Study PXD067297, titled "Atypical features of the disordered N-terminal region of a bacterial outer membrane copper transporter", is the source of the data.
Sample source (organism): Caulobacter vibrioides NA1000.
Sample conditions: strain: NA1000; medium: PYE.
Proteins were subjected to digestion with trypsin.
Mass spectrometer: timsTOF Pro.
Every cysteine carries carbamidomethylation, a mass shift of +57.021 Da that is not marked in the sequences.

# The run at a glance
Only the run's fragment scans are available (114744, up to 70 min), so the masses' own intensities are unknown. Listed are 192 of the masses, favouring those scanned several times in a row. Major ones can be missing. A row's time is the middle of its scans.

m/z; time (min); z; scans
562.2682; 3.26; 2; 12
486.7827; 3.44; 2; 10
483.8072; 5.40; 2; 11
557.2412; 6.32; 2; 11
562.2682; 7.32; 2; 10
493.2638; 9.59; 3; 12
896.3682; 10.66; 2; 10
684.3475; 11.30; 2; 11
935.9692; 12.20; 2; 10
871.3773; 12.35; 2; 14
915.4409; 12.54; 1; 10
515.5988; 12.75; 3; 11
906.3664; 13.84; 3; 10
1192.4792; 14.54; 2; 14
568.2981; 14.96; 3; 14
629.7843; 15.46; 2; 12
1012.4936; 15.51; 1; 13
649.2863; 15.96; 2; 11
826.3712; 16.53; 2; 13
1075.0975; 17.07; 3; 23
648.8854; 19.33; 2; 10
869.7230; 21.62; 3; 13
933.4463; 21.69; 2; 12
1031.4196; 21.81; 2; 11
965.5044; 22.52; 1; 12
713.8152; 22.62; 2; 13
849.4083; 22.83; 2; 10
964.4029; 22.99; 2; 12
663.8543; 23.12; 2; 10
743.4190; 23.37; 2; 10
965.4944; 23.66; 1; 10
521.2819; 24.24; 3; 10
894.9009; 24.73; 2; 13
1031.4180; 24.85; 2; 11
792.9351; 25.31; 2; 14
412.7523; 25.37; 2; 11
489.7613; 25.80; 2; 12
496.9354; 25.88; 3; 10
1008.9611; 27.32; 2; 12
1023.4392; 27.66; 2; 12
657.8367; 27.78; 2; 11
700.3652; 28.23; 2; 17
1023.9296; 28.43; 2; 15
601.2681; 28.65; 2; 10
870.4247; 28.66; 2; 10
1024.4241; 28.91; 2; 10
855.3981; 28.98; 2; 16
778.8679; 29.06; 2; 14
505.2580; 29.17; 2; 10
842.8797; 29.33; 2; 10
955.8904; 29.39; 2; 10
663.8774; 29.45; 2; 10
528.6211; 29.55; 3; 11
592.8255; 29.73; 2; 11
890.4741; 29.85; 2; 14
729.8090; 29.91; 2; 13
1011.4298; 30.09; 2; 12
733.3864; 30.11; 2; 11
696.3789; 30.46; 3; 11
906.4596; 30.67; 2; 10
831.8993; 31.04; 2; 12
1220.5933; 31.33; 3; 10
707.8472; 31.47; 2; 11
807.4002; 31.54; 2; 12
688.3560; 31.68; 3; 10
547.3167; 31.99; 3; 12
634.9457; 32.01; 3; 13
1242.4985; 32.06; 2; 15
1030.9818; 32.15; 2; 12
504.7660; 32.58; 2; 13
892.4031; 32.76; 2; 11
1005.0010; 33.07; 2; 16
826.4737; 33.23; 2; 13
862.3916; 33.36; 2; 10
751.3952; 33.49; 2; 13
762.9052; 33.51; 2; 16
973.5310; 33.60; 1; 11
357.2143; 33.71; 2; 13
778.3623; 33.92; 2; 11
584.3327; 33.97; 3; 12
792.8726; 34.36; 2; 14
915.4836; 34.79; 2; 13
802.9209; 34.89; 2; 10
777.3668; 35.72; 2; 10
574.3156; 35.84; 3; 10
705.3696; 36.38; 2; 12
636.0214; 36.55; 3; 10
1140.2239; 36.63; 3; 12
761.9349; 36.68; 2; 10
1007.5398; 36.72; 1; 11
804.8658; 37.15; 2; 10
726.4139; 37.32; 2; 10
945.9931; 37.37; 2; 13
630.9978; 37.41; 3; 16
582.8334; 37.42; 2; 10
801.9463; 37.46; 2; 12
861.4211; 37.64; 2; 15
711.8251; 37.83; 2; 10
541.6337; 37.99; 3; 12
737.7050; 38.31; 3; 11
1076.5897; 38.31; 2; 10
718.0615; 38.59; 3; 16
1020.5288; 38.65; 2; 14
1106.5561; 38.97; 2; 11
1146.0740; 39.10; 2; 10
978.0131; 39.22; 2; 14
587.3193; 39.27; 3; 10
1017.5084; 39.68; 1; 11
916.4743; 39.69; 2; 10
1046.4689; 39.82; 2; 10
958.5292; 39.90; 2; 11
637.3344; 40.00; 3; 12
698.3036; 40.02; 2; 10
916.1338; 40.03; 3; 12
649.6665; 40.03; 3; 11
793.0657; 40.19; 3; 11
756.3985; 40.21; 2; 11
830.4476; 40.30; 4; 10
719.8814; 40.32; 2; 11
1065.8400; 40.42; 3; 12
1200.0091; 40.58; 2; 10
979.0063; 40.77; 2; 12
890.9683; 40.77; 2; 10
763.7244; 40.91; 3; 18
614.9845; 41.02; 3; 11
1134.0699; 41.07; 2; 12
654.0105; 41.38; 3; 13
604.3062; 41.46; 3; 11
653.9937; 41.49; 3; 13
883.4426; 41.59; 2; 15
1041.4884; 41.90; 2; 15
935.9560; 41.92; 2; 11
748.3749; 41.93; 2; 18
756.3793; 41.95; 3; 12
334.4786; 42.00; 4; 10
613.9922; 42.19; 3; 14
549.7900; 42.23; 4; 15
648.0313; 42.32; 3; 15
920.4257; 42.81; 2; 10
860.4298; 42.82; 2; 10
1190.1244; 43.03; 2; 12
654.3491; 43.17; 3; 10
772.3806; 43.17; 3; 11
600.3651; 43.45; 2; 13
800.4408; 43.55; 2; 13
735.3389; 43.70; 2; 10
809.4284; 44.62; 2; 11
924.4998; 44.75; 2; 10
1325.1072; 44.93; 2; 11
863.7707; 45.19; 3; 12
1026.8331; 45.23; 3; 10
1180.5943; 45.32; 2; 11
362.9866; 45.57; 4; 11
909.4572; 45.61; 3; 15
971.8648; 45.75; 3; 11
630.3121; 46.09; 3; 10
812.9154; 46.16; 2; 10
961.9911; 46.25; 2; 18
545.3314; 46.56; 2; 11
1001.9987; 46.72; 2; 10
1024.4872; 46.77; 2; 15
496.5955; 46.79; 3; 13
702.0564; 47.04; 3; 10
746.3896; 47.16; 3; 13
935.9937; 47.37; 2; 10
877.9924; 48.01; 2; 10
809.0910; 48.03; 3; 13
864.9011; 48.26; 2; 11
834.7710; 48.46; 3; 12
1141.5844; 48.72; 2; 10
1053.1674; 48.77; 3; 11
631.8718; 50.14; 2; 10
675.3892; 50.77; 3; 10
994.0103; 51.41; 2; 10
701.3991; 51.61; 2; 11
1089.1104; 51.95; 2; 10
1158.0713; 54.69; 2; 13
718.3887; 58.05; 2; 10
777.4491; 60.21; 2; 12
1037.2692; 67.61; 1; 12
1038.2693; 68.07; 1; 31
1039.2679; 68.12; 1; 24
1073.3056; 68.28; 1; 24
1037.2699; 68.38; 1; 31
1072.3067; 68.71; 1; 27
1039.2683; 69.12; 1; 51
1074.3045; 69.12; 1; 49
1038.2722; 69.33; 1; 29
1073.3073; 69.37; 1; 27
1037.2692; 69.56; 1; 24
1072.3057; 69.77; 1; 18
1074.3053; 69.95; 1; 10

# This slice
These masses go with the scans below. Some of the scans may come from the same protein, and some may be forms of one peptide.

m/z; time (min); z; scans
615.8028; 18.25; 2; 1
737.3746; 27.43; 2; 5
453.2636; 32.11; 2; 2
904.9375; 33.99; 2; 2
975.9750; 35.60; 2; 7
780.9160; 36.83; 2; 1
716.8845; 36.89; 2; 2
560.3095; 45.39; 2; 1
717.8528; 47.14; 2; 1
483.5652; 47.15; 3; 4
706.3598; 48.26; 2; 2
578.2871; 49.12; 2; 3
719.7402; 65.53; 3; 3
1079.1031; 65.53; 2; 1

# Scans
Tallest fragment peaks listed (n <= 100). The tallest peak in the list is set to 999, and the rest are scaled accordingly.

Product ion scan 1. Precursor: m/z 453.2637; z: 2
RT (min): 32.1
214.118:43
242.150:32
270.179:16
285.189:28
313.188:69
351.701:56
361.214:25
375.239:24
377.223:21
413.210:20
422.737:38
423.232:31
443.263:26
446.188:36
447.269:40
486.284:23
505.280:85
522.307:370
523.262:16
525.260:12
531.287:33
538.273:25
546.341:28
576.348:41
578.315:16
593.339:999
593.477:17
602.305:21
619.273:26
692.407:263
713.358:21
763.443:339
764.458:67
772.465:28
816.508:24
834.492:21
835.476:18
Suggested sequence: AAAVAFLSR (very strong)
What each peak is: 214.118: b3, 242.150: int(AAV), 313.188: b4, 375.239: y3, 505.280: y4-NH3, 522.307: y4, 531.287: b6, 593.339: y5, 692.407: y6, 763.443: y7, 834.492: y8

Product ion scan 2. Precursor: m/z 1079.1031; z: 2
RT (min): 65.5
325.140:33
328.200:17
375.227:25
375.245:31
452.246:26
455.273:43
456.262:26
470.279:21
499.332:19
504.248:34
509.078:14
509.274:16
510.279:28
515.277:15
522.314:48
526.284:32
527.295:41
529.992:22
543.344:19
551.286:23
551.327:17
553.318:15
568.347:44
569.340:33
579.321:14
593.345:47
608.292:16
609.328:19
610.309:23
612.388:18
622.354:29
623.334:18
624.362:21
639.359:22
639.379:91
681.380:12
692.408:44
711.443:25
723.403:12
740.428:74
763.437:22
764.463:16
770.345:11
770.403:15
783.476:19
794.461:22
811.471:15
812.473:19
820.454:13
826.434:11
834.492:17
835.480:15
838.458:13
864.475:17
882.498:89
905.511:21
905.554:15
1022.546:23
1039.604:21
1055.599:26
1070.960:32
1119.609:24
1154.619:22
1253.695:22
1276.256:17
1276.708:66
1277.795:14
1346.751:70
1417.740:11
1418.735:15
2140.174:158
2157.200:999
Against scan 1, this peptide measures about 1251.68 Da heavier. The peaks in common include that scan's y5, y6, y7 and y8.
Suggested sequence: IIGNAVATAAGVDVAAAVAFLSR (very strong)
What each peak is: 452.246: b5-NH3, 551.327: b6-NH3, 568.347: b6, 593.345: y5, 622.354: b7-NH3, 639.379: b7, 692.408: y6, 723.403: b8-NH3, 740.428: b8, 763.437: y7, 783.476: a9, 811.471: b9, 834.492: y8, 882.498: b10, 905.511: y9, 1022.546: y22 2+, 1119.609: y11, 1346.751: y14, 2157.200: prec

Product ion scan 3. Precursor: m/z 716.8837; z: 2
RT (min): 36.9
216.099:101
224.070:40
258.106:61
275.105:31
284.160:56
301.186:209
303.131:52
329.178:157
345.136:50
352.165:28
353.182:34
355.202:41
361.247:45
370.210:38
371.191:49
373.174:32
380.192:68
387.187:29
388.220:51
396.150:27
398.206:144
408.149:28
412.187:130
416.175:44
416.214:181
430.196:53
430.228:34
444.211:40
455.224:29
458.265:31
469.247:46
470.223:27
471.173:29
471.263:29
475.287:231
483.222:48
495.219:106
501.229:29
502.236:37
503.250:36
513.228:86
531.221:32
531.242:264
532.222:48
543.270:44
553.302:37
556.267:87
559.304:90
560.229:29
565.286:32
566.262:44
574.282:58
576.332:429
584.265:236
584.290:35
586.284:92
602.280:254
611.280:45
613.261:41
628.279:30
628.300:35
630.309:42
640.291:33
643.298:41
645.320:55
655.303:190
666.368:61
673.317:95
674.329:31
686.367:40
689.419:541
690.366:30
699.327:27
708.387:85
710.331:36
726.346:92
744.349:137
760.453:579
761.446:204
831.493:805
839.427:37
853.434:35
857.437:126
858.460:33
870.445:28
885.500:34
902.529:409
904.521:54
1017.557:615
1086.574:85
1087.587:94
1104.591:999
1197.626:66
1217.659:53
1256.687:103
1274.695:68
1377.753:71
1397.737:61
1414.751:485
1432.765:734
Suggested sequence: TGGLSDAAALTNTLK (very strong)
What each peak is: 216.099: b3, 258.106: int(DAA), 301.186: a4, 329.178: b4, 361.247: y3, 373.174: int(GLSD), 387.187: int(LSDA), 388.220: a5, 398.206: b5-H2O, 416.214: b5, 430.228: int(LTNT), 458.265: y4-NH3, 475.287: y4, 503.250: a6, 513.228: b6-H2O, 531.242: b6, 559.304: y5-NH3, 574.282: a7, 576.332: y5, 584.265: b7-H2O, 602.280: b7, 645.320: a8, 655.303: b8-H2O, 666.368: y14 2+, 673.317: b8, 689.419: y6, 726.346: b9-H2O, 744.349: b9, 760.453: y7, 831.493: y8, 839.427: b10-H2O, 857.437: b10, 885.500: y9-NH3, 902.529: y9, 1017.557: y10, 1086.574: y11-H2O, 1104.591: y11, 1217.659: y12, 1256.687: y13-H2O, 1274.695: y13, 1432.765: prec

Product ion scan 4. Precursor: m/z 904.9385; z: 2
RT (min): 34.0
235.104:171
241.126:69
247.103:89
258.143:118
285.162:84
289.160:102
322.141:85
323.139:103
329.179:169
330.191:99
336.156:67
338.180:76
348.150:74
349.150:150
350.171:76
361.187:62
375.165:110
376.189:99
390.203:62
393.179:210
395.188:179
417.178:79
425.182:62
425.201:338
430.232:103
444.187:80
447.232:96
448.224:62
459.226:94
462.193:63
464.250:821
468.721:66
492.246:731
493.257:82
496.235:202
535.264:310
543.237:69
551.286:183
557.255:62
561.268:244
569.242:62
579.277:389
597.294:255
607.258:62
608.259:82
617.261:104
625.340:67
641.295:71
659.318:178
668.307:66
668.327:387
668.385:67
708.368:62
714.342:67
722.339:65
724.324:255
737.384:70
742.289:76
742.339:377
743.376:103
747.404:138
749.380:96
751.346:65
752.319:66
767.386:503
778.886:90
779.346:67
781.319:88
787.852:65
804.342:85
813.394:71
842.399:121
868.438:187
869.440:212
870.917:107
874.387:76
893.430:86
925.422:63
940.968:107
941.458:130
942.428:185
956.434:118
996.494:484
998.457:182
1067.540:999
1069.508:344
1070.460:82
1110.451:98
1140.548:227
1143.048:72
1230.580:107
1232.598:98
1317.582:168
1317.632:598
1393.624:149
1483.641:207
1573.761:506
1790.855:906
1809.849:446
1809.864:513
Suggested sequence: AYTGVSYAQTVATAYDK (very strong)
What each peak is: 235.104: b2, 258.143: int(TGV), 322.141: int(YTG), 329.179: int(QTV), 336.156: b3, 350.171: int(VSY), 375.165: b4-H2O, 393.179: b4, 425.201: y3, 464.250: a5, 492.246: b5, 496.235: y4, 551.286: a6, 561.268: b6-H2O, 579.277: b6, 597.294: y5, 659.318: y12 2+, 668.327: y6, 714.342: a7, 724.324: b7-H2O, 742.339: b7, 749.380: y7-H2O, 767.386: y7, 778.886: y15-H2O 2+, 813.394: b8, 868.438: y8, 996.494: y9, 1067.540: y10, 1230.580: y11, 1317.632: y12

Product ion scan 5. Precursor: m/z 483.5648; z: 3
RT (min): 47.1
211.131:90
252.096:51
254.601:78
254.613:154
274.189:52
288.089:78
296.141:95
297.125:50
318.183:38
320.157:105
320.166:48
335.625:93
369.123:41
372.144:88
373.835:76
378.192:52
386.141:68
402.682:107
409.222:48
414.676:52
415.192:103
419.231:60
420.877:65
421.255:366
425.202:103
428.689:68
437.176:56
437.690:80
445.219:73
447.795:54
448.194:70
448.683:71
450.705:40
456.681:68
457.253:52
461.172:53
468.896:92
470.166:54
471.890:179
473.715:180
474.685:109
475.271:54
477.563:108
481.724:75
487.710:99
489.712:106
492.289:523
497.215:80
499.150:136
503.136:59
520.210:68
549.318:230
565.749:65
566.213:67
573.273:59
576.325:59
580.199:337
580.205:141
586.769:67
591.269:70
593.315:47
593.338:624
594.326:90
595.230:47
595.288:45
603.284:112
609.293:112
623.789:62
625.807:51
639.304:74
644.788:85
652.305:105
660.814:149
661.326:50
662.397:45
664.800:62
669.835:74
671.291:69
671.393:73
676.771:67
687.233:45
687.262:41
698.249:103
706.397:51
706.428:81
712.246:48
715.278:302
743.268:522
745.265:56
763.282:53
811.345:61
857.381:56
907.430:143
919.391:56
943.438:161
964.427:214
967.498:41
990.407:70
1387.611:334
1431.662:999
Suggested sequence: QANIDYLTAFVR + a calcium ion in place of two protons (+37.947 Da) (site open) (strong)
What each peak is: 211.131: y3 2+, 274.189: y2, 296.141: b3-H2O, 297.125: b3-NH3, 318.183: int(AFV), 320.157: int(TAF), 409.222: b4-H2O, 419.231: int(TAFV), 421.255: y3, 475.271: y4-NH3, 477.563: prec-H2O 3+, 492.289: y4, 576.325: y5-NH3, 580.205: b5, 593.338: y5, 652.305: y11-NH3 2+, 660.814: y11 2+, 706.428: y6, 743.268: b6

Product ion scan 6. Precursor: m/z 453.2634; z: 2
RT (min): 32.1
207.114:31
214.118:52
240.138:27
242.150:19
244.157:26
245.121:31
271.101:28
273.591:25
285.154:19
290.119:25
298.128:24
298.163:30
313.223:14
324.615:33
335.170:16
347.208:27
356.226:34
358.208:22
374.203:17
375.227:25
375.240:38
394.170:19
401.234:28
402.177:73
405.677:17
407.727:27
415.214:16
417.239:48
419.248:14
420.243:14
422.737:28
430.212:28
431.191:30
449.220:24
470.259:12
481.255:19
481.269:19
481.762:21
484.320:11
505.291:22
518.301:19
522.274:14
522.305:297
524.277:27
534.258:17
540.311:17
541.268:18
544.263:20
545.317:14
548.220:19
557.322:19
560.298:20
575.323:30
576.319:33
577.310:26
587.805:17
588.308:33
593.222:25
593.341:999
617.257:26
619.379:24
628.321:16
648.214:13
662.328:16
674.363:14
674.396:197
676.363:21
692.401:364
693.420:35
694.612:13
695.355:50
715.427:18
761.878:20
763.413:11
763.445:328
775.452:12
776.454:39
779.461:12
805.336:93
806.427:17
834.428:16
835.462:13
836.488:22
The same precursor as scan 1 and at about the same time. Recurring here: that scan's b3, y3, y4, y5, y6 and y7.
Suggested sequence: AAAVAFLSR (very strong)
What each peak is: 214.118: b3, 242.150: int(AAV), 245.121: y2-NH3, 358.208: y3-NH3, 375.240: y3, 522.305: y4, 575.323: y5-H2O, 576.319: y5-NH3, 593.341: y5, 674.396: y6-H2O, 692.401: y6, 763.445: y7

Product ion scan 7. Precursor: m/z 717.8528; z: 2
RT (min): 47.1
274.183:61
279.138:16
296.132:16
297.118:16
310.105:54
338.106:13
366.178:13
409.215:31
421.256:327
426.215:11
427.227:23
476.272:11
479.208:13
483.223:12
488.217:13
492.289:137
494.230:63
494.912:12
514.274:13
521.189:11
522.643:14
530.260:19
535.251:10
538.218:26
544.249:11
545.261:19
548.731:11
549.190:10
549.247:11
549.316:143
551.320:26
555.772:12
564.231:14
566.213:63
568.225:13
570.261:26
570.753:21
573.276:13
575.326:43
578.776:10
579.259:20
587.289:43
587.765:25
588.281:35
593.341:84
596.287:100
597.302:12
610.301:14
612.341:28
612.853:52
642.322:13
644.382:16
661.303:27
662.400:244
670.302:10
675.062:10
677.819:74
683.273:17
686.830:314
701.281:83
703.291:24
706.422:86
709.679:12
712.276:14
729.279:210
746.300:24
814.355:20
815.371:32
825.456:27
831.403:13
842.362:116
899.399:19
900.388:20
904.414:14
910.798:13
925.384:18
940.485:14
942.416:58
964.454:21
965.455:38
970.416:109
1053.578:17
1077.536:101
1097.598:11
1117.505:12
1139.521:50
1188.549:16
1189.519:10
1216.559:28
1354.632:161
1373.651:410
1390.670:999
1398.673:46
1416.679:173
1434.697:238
Against scan 5, this peptide measures about 13.98 Da lighter. Recurring here: that scan's y2, y3, y4, y5 and y6. Moved by the same mass: scan 5's b5 to 566.213, b6 to 729.279.
Suggested sequence: QANIDYLTAFVR, carrying an aluminium ion in place of three protons (+23.958 Da) at an undetermined site (strong)
What each peak is: 274.183: y2, 296.132: b3-H2O, 297.118: b3-NH3, 409.215: b4-H2O, 421.256: y3, 427.227: b4, 492.289: y4, 538.218: a5, 549.190: b5-NH3, 566.213: b5, 575.326: y5-H2O, 593.341: y5, 701.281: a6, 706.422: y6, 729.279: b6, 842.362: b7, 925.384: b8-H2O, 1434.697: prec

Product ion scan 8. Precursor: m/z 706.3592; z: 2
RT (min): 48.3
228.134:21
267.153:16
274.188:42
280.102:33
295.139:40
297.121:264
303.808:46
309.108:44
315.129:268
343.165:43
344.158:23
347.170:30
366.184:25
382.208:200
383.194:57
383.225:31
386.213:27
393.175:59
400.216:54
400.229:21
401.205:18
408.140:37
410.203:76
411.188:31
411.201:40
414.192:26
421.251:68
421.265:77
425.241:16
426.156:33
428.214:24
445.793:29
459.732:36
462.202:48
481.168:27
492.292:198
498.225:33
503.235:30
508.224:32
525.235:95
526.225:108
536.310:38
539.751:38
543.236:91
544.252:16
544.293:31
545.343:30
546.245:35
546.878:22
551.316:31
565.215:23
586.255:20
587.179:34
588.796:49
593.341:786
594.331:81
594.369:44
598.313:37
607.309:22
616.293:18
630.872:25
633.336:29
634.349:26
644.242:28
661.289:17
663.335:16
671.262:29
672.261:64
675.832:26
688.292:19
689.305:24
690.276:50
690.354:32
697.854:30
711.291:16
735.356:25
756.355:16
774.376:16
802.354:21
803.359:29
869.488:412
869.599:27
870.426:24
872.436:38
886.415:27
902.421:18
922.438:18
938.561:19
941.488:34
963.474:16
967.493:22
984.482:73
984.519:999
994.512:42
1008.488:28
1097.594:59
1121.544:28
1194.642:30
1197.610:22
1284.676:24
Relative to scan 7, this peptide measures about 22.99 Da lighter. Shared peaks include scan 7's y2, y3, y4 and y5. Moved by the same mass: scan 7's b5 to 543.236.
Suggested sequence: Q[+0.9840]ANIDYLTAFVR (weak); else QAN[+0.9840]IDYLTAFVR (very weak)
What each peak is, taking the likeliest candidate: 228.134: int(NI), 274.188: y2, 297.121: b3-H2O, 315.129: b3, 400.216: a4, 410.203: b4-H2O, 411.188: b4-NH3, 421.251: y3, 428.214: b4, 492.292: y4, 525.235: b5-H2O, 543.236: b5, 593.341: y5, 633.336: y11-NH3 2+, 688.292: b6-H2O, 697.854: prec-NH3 2+, 802.354: b7-NH3, 869.488: y7, 902.421: b8-H2O, 967.493: y8-NH3, 984.519: y8, 1097.594: y9

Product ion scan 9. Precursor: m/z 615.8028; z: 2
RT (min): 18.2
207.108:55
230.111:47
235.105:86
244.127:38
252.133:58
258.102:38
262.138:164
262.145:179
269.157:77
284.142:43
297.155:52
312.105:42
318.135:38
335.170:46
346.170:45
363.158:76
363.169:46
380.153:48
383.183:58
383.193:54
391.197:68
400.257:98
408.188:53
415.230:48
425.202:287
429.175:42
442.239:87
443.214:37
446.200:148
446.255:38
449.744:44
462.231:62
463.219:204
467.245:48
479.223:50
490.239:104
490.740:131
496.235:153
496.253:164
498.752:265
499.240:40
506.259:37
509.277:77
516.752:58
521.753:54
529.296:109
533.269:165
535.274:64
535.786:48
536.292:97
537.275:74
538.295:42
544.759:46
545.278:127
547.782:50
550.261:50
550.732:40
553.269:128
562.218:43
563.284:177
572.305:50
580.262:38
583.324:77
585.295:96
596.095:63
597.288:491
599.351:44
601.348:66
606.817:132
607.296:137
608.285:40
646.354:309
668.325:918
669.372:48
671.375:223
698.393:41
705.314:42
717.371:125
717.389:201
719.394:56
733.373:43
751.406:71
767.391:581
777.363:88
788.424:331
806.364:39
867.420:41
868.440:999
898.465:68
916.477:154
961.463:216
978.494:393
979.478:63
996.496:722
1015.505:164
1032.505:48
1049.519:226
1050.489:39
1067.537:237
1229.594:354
Relative to scan 4, this peptide measures about 578.27 Da lighter. The peaks in common include that scan's y3, y4, y5, y6, y7, y8, y9 and y10.
Suggested sequence: YAQTVATAYDK (very strong)
What each peak is: 230.111: int(QT), 235.105: b2, 244.127: y2-H2O, 262.138: y2, 335.170: a3, 363.169: b3, 425.202: y3, 446.200: b4-H2O, 490.239: y9-NH3 2+, 496.235: y4, 498.752: y9 2+, 545.278: b5-H2O, 563.284: b5, 580.262: y5-NH3, 597.288: y5, 607.296: prec-NH3 2+, 668.325: y6, 767.391: y7, 868.440: y8, 978.494: y9-H2O, 979.478: y9-NH3, 996.496: y9, 1049.519: y10-H2O, 1067.537: y10

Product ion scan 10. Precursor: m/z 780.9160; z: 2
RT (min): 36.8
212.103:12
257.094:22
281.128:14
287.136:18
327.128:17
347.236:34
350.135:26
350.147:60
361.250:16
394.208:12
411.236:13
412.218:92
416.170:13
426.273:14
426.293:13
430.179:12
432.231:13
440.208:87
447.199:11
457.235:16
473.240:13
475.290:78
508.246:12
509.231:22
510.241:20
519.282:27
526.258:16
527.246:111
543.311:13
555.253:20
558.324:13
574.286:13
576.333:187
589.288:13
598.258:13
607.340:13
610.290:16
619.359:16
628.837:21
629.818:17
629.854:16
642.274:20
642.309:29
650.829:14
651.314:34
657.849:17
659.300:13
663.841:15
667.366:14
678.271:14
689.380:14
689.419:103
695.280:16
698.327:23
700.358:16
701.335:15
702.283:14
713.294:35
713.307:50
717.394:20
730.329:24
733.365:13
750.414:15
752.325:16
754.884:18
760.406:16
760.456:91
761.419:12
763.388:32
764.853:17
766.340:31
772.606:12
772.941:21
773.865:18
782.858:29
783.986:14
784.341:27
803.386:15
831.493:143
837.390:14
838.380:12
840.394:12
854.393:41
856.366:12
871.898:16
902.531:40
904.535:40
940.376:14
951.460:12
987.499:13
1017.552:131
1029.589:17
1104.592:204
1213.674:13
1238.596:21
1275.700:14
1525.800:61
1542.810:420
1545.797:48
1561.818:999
Compared with scan 3, the neutral mass is about 128.06 Da heavier. Shared peaks include that scan's y4, y5, y6, y7, y8, y9, y10 and y11. Moved by the same mass: that scan's b4 to 457.235 (b5 here), b6 to 659.300 (b7 here), b7 to 730.329 (b8 here).
Suggested sequence: QTGGLSDAAALTNTLK (very strong)
What each peak is: 212.103: b2-H2O, 287.136: b3, 327.128: b4-NH3, 361.250: y3, 440.208: b5-NH3, 457.235: b5, 475.290: y4, 526.258: b6-H2O, 527.246: b6-NH3, 558.324: y5-H2O, 576.333: y5, 628.837: y13-H2O 2+, 642.274: b7-NH3, 657.849: y14-NH3 2+, 659.300: b7, 689.419: y6, 713.307: b8-NH3, 730.329: b8, 760.456: y7, 784.341: b9-NH3, 831.493: y8, 854.393: b10-H2O, 902.531: y9, 1017.552: y10, 1104.592: y11

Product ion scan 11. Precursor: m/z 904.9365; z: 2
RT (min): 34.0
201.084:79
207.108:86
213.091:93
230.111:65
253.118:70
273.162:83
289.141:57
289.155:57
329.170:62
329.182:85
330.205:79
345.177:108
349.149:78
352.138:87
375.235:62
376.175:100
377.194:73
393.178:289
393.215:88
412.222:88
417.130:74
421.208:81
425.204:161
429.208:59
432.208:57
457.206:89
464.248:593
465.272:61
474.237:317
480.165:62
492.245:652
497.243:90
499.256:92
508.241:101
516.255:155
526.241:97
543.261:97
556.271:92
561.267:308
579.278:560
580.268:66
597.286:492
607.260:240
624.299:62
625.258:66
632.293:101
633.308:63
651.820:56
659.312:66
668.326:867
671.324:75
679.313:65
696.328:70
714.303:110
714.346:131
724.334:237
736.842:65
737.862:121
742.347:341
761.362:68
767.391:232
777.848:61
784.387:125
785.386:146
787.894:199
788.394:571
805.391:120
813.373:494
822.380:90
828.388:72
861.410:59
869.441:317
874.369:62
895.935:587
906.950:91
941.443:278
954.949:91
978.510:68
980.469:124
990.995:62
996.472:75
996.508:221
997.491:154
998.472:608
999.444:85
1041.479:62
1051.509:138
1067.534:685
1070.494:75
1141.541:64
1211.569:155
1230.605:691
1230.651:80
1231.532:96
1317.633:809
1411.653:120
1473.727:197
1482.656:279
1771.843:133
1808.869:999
Same precursor as scan 4 and at about the same time. Recurring here: that scan's y5, y6, y7, y9, y10, y11, y12 and y12 2+.
Suggested sequence: AYTGVSYAQTVATAYDK (very strong)
What each peak is: 329.182: int(QTV), 345.177: int(TGVS), 393.178: b4, 421.208: int(YTGV), 425.204: y3, 464.248: a5, 474.237: b5-H2O, 492.245: b5, 561.267: b6-H2O, 579.278: b6, 580.268: y5-NH3, 597.286: y5, 659.312: y12 2+, 668.326: y6, 714.346: a7, 724.334: b7-H2O, 742.347: b7, 767.391: y7, 785.386: a8, 787.894: y15 2+, 813.373: b8, 895.935: prec-H2O 2+, 941.443: b9, 996.508: y9, 1067.534: y10, 1141.541: b11, 1230.605: y11, 1317.633: y12, 1473.727: y14, 1808.869: prec

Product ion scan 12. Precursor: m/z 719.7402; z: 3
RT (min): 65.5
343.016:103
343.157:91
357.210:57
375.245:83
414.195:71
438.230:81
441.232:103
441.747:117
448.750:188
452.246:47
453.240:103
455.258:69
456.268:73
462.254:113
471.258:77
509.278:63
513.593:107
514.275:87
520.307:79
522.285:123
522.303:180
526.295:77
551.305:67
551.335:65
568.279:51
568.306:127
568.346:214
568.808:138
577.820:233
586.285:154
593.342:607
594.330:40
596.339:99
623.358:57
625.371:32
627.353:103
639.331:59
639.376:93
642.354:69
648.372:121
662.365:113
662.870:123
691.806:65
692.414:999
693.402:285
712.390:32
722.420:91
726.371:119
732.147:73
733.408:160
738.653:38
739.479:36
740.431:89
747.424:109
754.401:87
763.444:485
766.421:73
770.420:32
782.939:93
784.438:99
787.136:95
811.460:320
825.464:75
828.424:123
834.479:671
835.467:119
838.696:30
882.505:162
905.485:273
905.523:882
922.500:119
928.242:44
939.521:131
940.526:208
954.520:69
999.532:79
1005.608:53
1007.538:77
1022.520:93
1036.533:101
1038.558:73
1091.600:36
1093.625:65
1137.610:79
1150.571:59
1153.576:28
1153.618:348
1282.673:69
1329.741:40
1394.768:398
The same neutral mass as scan 2, at another charge and at about the same time. Recurring here: scan 2's b8, b9, b10, y5, y6, y7, y8 and y9.
Suggested sequence: IIGNAVATAAGVDVAAAVAFLSR (very strong)
What each peak is: 452.246: b5-NH3, 522.303: y4, 551.305: y11-H2O 2+, 568.346: b6, 593.342: y5, 639.376: b7, 692.414: y6, 722.420: b8-H2O, 740.431: b8, 763.444: y7, 811.460: b9, 834.479: y8, 882.505: b10, 905.523: y9, 922.500: b11-NH3, 939.521: b11, 1153.618: b13, 1394.768: b16

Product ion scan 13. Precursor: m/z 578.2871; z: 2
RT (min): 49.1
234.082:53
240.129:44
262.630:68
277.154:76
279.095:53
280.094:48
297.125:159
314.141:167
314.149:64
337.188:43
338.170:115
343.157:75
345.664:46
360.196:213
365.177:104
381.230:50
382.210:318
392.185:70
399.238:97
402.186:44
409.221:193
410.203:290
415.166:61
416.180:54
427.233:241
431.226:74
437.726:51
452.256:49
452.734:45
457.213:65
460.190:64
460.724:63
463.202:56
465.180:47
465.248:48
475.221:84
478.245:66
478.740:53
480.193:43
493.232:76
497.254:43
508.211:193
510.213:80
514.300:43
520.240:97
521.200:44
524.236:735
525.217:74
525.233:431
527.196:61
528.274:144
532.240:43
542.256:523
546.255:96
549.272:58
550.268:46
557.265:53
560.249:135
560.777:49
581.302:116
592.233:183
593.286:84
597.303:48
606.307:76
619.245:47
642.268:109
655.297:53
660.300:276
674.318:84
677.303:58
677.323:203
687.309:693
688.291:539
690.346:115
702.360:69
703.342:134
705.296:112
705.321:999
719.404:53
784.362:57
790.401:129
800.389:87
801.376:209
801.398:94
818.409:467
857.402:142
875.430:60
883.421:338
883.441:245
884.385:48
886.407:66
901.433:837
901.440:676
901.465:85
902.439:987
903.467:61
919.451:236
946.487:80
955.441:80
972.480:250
Suggested sequence: QANIDYLTAF (very strong)
What each peak is: 277.154: int(YL), 279.095: int(DY), 297.125: b3-NH3, 314.149: b3, 338.170: y3, 392.185: int(IDY), 399.238: a4, 409.221: b4-H2O, 410.203: b4-NH3, 427.233: b4, 493.232: int(DYLT), 524.236: b5-H2O, 525.233: b5-NH3, 542.256: b5, 677.323: a6, 687.309: b6-H2O, 688.291: b6-NH3, 705.321: b6, 800.389: b7-H2O, 801.376: b7-NH3, 818.409: b7, 901.440: b8-H2O, 902.439: b8-NH3, 919.451: b8, 972.480: b9-H2O

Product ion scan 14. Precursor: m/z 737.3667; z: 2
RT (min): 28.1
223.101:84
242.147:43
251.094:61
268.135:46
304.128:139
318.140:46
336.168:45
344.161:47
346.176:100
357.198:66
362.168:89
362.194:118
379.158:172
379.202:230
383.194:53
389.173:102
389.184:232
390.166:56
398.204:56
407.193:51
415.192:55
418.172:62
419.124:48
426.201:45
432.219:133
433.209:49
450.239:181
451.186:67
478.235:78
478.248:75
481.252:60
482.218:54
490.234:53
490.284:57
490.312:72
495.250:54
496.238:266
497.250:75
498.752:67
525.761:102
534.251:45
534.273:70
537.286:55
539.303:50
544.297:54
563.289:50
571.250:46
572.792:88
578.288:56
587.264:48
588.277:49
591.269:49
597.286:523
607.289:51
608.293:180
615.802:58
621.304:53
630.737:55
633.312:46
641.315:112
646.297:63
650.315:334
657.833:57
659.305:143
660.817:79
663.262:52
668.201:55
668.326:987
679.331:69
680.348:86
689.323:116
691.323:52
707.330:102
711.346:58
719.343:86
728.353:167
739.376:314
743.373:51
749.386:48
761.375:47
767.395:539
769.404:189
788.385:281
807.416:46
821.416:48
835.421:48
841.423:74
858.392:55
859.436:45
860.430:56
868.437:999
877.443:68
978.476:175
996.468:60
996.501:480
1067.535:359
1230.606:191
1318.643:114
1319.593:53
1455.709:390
Relative to scan 9, this peptide measures about 243.13 Da heavier. Recurring here: that scan's y4, y5, y6, y7, y8, y9, y9 2+ and y10. Moved by the same mass: that scan's b2 to 478.235 (b5 here).
Suggested sequence: GVSYAQTVATAYDK (very strong)
What each peak is: 389.184: b4-H2O, 407.193: b4, 451.186: int(TAYD), 478.235: b5, 490.234: y9-NH3 2+, 496.238: y4, 498.752: y9 2+, 525.761: y10-NH3 2+, 534.273: y10 2+, 588.277: b6-H2O, 597.286: y5, 607.289: y11-NH3 2+, 615.802: y11 2+, 650.315: y6-H2O, 668.326: y6, 689.323: b7-H2O, 707.330: b7, 728.353: prec-H2O 2+, 749.386: y7-H2O, 767.395: y7, 788.385: b8-H2O, 859.436: b9-H2O, 860.430: b9-NH3, 868.437: y8, 877.443: b9, 978.476: b10, 996.501: y9, 1067.535: y10, 1230.606: y11

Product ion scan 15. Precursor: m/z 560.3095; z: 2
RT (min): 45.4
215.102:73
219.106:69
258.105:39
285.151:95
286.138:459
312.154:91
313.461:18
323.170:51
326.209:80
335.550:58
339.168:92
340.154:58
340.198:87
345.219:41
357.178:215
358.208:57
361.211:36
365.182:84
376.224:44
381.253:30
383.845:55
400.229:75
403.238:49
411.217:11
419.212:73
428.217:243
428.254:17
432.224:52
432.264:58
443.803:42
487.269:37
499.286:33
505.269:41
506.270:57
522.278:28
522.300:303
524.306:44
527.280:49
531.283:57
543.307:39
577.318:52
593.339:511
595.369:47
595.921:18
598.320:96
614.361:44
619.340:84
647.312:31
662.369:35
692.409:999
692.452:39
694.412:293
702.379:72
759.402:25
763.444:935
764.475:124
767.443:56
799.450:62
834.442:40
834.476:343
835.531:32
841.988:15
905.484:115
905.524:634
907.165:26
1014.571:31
Relative to scan 1, the neutral mass is about 214.09 Da heavier. The peaks in common include scan 1's y4, y5, y6, y7 and y8. Moved by the same mass: that scan's b3 to 428.217 (b5 here), b4 to 527.280 (b6 here).
Suggested sequence: DVAAAVAFLSR (very strong)
What each peak is: 215.102: b2, 286.138: b3, 339.168: b4-H2O, 357.178: b4, 358.208: y3-NH3, 428.217: b5, 499.286: a6, 505.269: y4-NH3, 522.300: y4, 527.280: b6, 593.339: y5, 598.320: b7, 692.409: y6, 763.444: y7, 834.476: y8, 905.524: y9

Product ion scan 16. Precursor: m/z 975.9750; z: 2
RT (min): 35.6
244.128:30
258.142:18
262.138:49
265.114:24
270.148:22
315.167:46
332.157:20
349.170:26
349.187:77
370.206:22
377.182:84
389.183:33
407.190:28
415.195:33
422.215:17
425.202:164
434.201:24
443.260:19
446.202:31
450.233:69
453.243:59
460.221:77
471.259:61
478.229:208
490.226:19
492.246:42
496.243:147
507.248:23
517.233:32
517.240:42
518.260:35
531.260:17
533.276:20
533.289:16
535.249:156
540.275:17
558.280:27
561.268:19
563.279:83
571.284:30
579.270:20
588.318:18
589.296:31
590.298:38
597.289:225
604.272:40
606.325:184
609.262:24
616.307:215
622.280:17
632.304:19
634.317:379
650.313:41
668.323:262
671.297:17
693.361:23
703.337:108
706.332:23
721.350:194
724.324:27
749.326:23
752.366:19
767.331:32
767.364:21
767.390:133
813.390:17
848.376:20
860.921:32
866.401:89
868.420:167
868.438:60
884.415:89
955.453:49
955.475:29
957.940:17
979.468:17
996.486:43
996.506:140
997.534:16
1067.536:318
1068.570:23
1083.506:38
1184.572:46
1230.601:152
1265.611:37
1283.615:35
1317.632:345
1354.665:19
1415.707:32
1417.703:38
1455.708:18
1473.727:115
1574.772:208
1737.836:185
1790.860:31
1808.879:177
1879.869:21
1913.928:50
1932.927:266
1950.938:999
Against scan 4, this peptide measures about 142.07 Da heavier. The peaks in common include scan 4's y5, y6, y7, y8, y9, y10, y11 and y12. Shifted by that mass: scan 4's b2 to 377.182 (b4 here), b3 to 478.229 (b5 here), b4 to 535.249 (b6 here), b5 to 634.317 (b7 here), b6 to 721.350 (b8 here).
Suggested sequence: AAAYTGVSYAQTVATAYDK (very strong)
What each peak is: 244.128: y2-H2O, 258.142: int(TGV), 262.138: y2, 349.187: a4, 377.182: b4, 407.190: y3-H2O, 425.202: y3, 450.233: a5, 460.221: b5-H2O, 478.229: b5, 496.243: y4, 517.240: b6-H2O, 535.249: b6, 579.270: y5-H2O, 597.289: y5, 606.325: a7, 616.307: b7-H2O, 634.317: b7, 650.313: y6-H2O, 668.323: y6, 693.361: a8, 703.337: b8-H2O, 721.350: b8, 767.390: y7, 866.401: b9-H2O, 868.438: y8, 884.415: b9, 955.453: b10, 979.468: y9-NH3, 996.506: y9, 1067.536: y10, 1083.506: b11, 1184.572: b12, 1230.601: y11, 1265.611: b13-H2O, 1283.615: b13, 1317.632: y12, 1354.665: b14, 1455.708: b15, 1473.727: y14, 1574.772: y15, 1737.836: y16, 1790.860: y17-H2O, 1808.879: y17, 1950.938: prec

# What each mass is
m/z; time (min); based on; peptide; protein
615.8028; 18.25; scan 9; YAQTVATAYDK; rsaA
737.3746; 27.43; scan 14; GVSYAQTVATAYDK; rsaA
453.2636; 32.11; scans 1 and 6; AAAVAFLSR; rsaA
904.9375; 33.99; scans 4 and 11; AYTGVSYAQTVATAYDK; rsaA
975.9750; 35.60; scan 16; AAAYTGVSYAQTVATAYDK; rsaA
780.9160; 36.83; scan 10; QTGGLSDAAALTNTLK; rsaA
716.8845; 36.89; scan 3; TGGLSDAAALTNTLK; rsaA
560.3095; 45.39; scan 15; DVAAAVAFLSR; rsaA
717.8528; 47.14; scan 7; QANIDYLTAFVR and an aluminium ion in place of three protons (+23.958 Da), position not fixed by the fragments; rsaA
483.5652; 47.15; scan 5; QANIDYLTAFVR and a calcium ion in place of two protons (+37.947 Da), position not fixed by the fragments; rsaA
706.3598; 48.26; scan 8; Q[+0.9840]ANIDYLTAFVR (site uncertain); rsaA
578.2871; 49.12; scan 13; QANIDYLTAF; rsaA
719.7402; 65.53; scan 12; IIGNAVATAAGVDVAAAVAFLSR; rsaA
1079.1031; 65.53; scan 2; IIGNAVATAAGVDVAAAVAFLSR; rsaA

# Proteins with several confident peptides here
- Scans 1, 2, 3, 4, 5, 6, 7, 8, 9, 10, 11, 12, 13, 14, 15 and 16: 11 peptides of S-layer protein (rsaA, P35828). These scans cover residues 37-52 and 124-177 of its 1026 residues.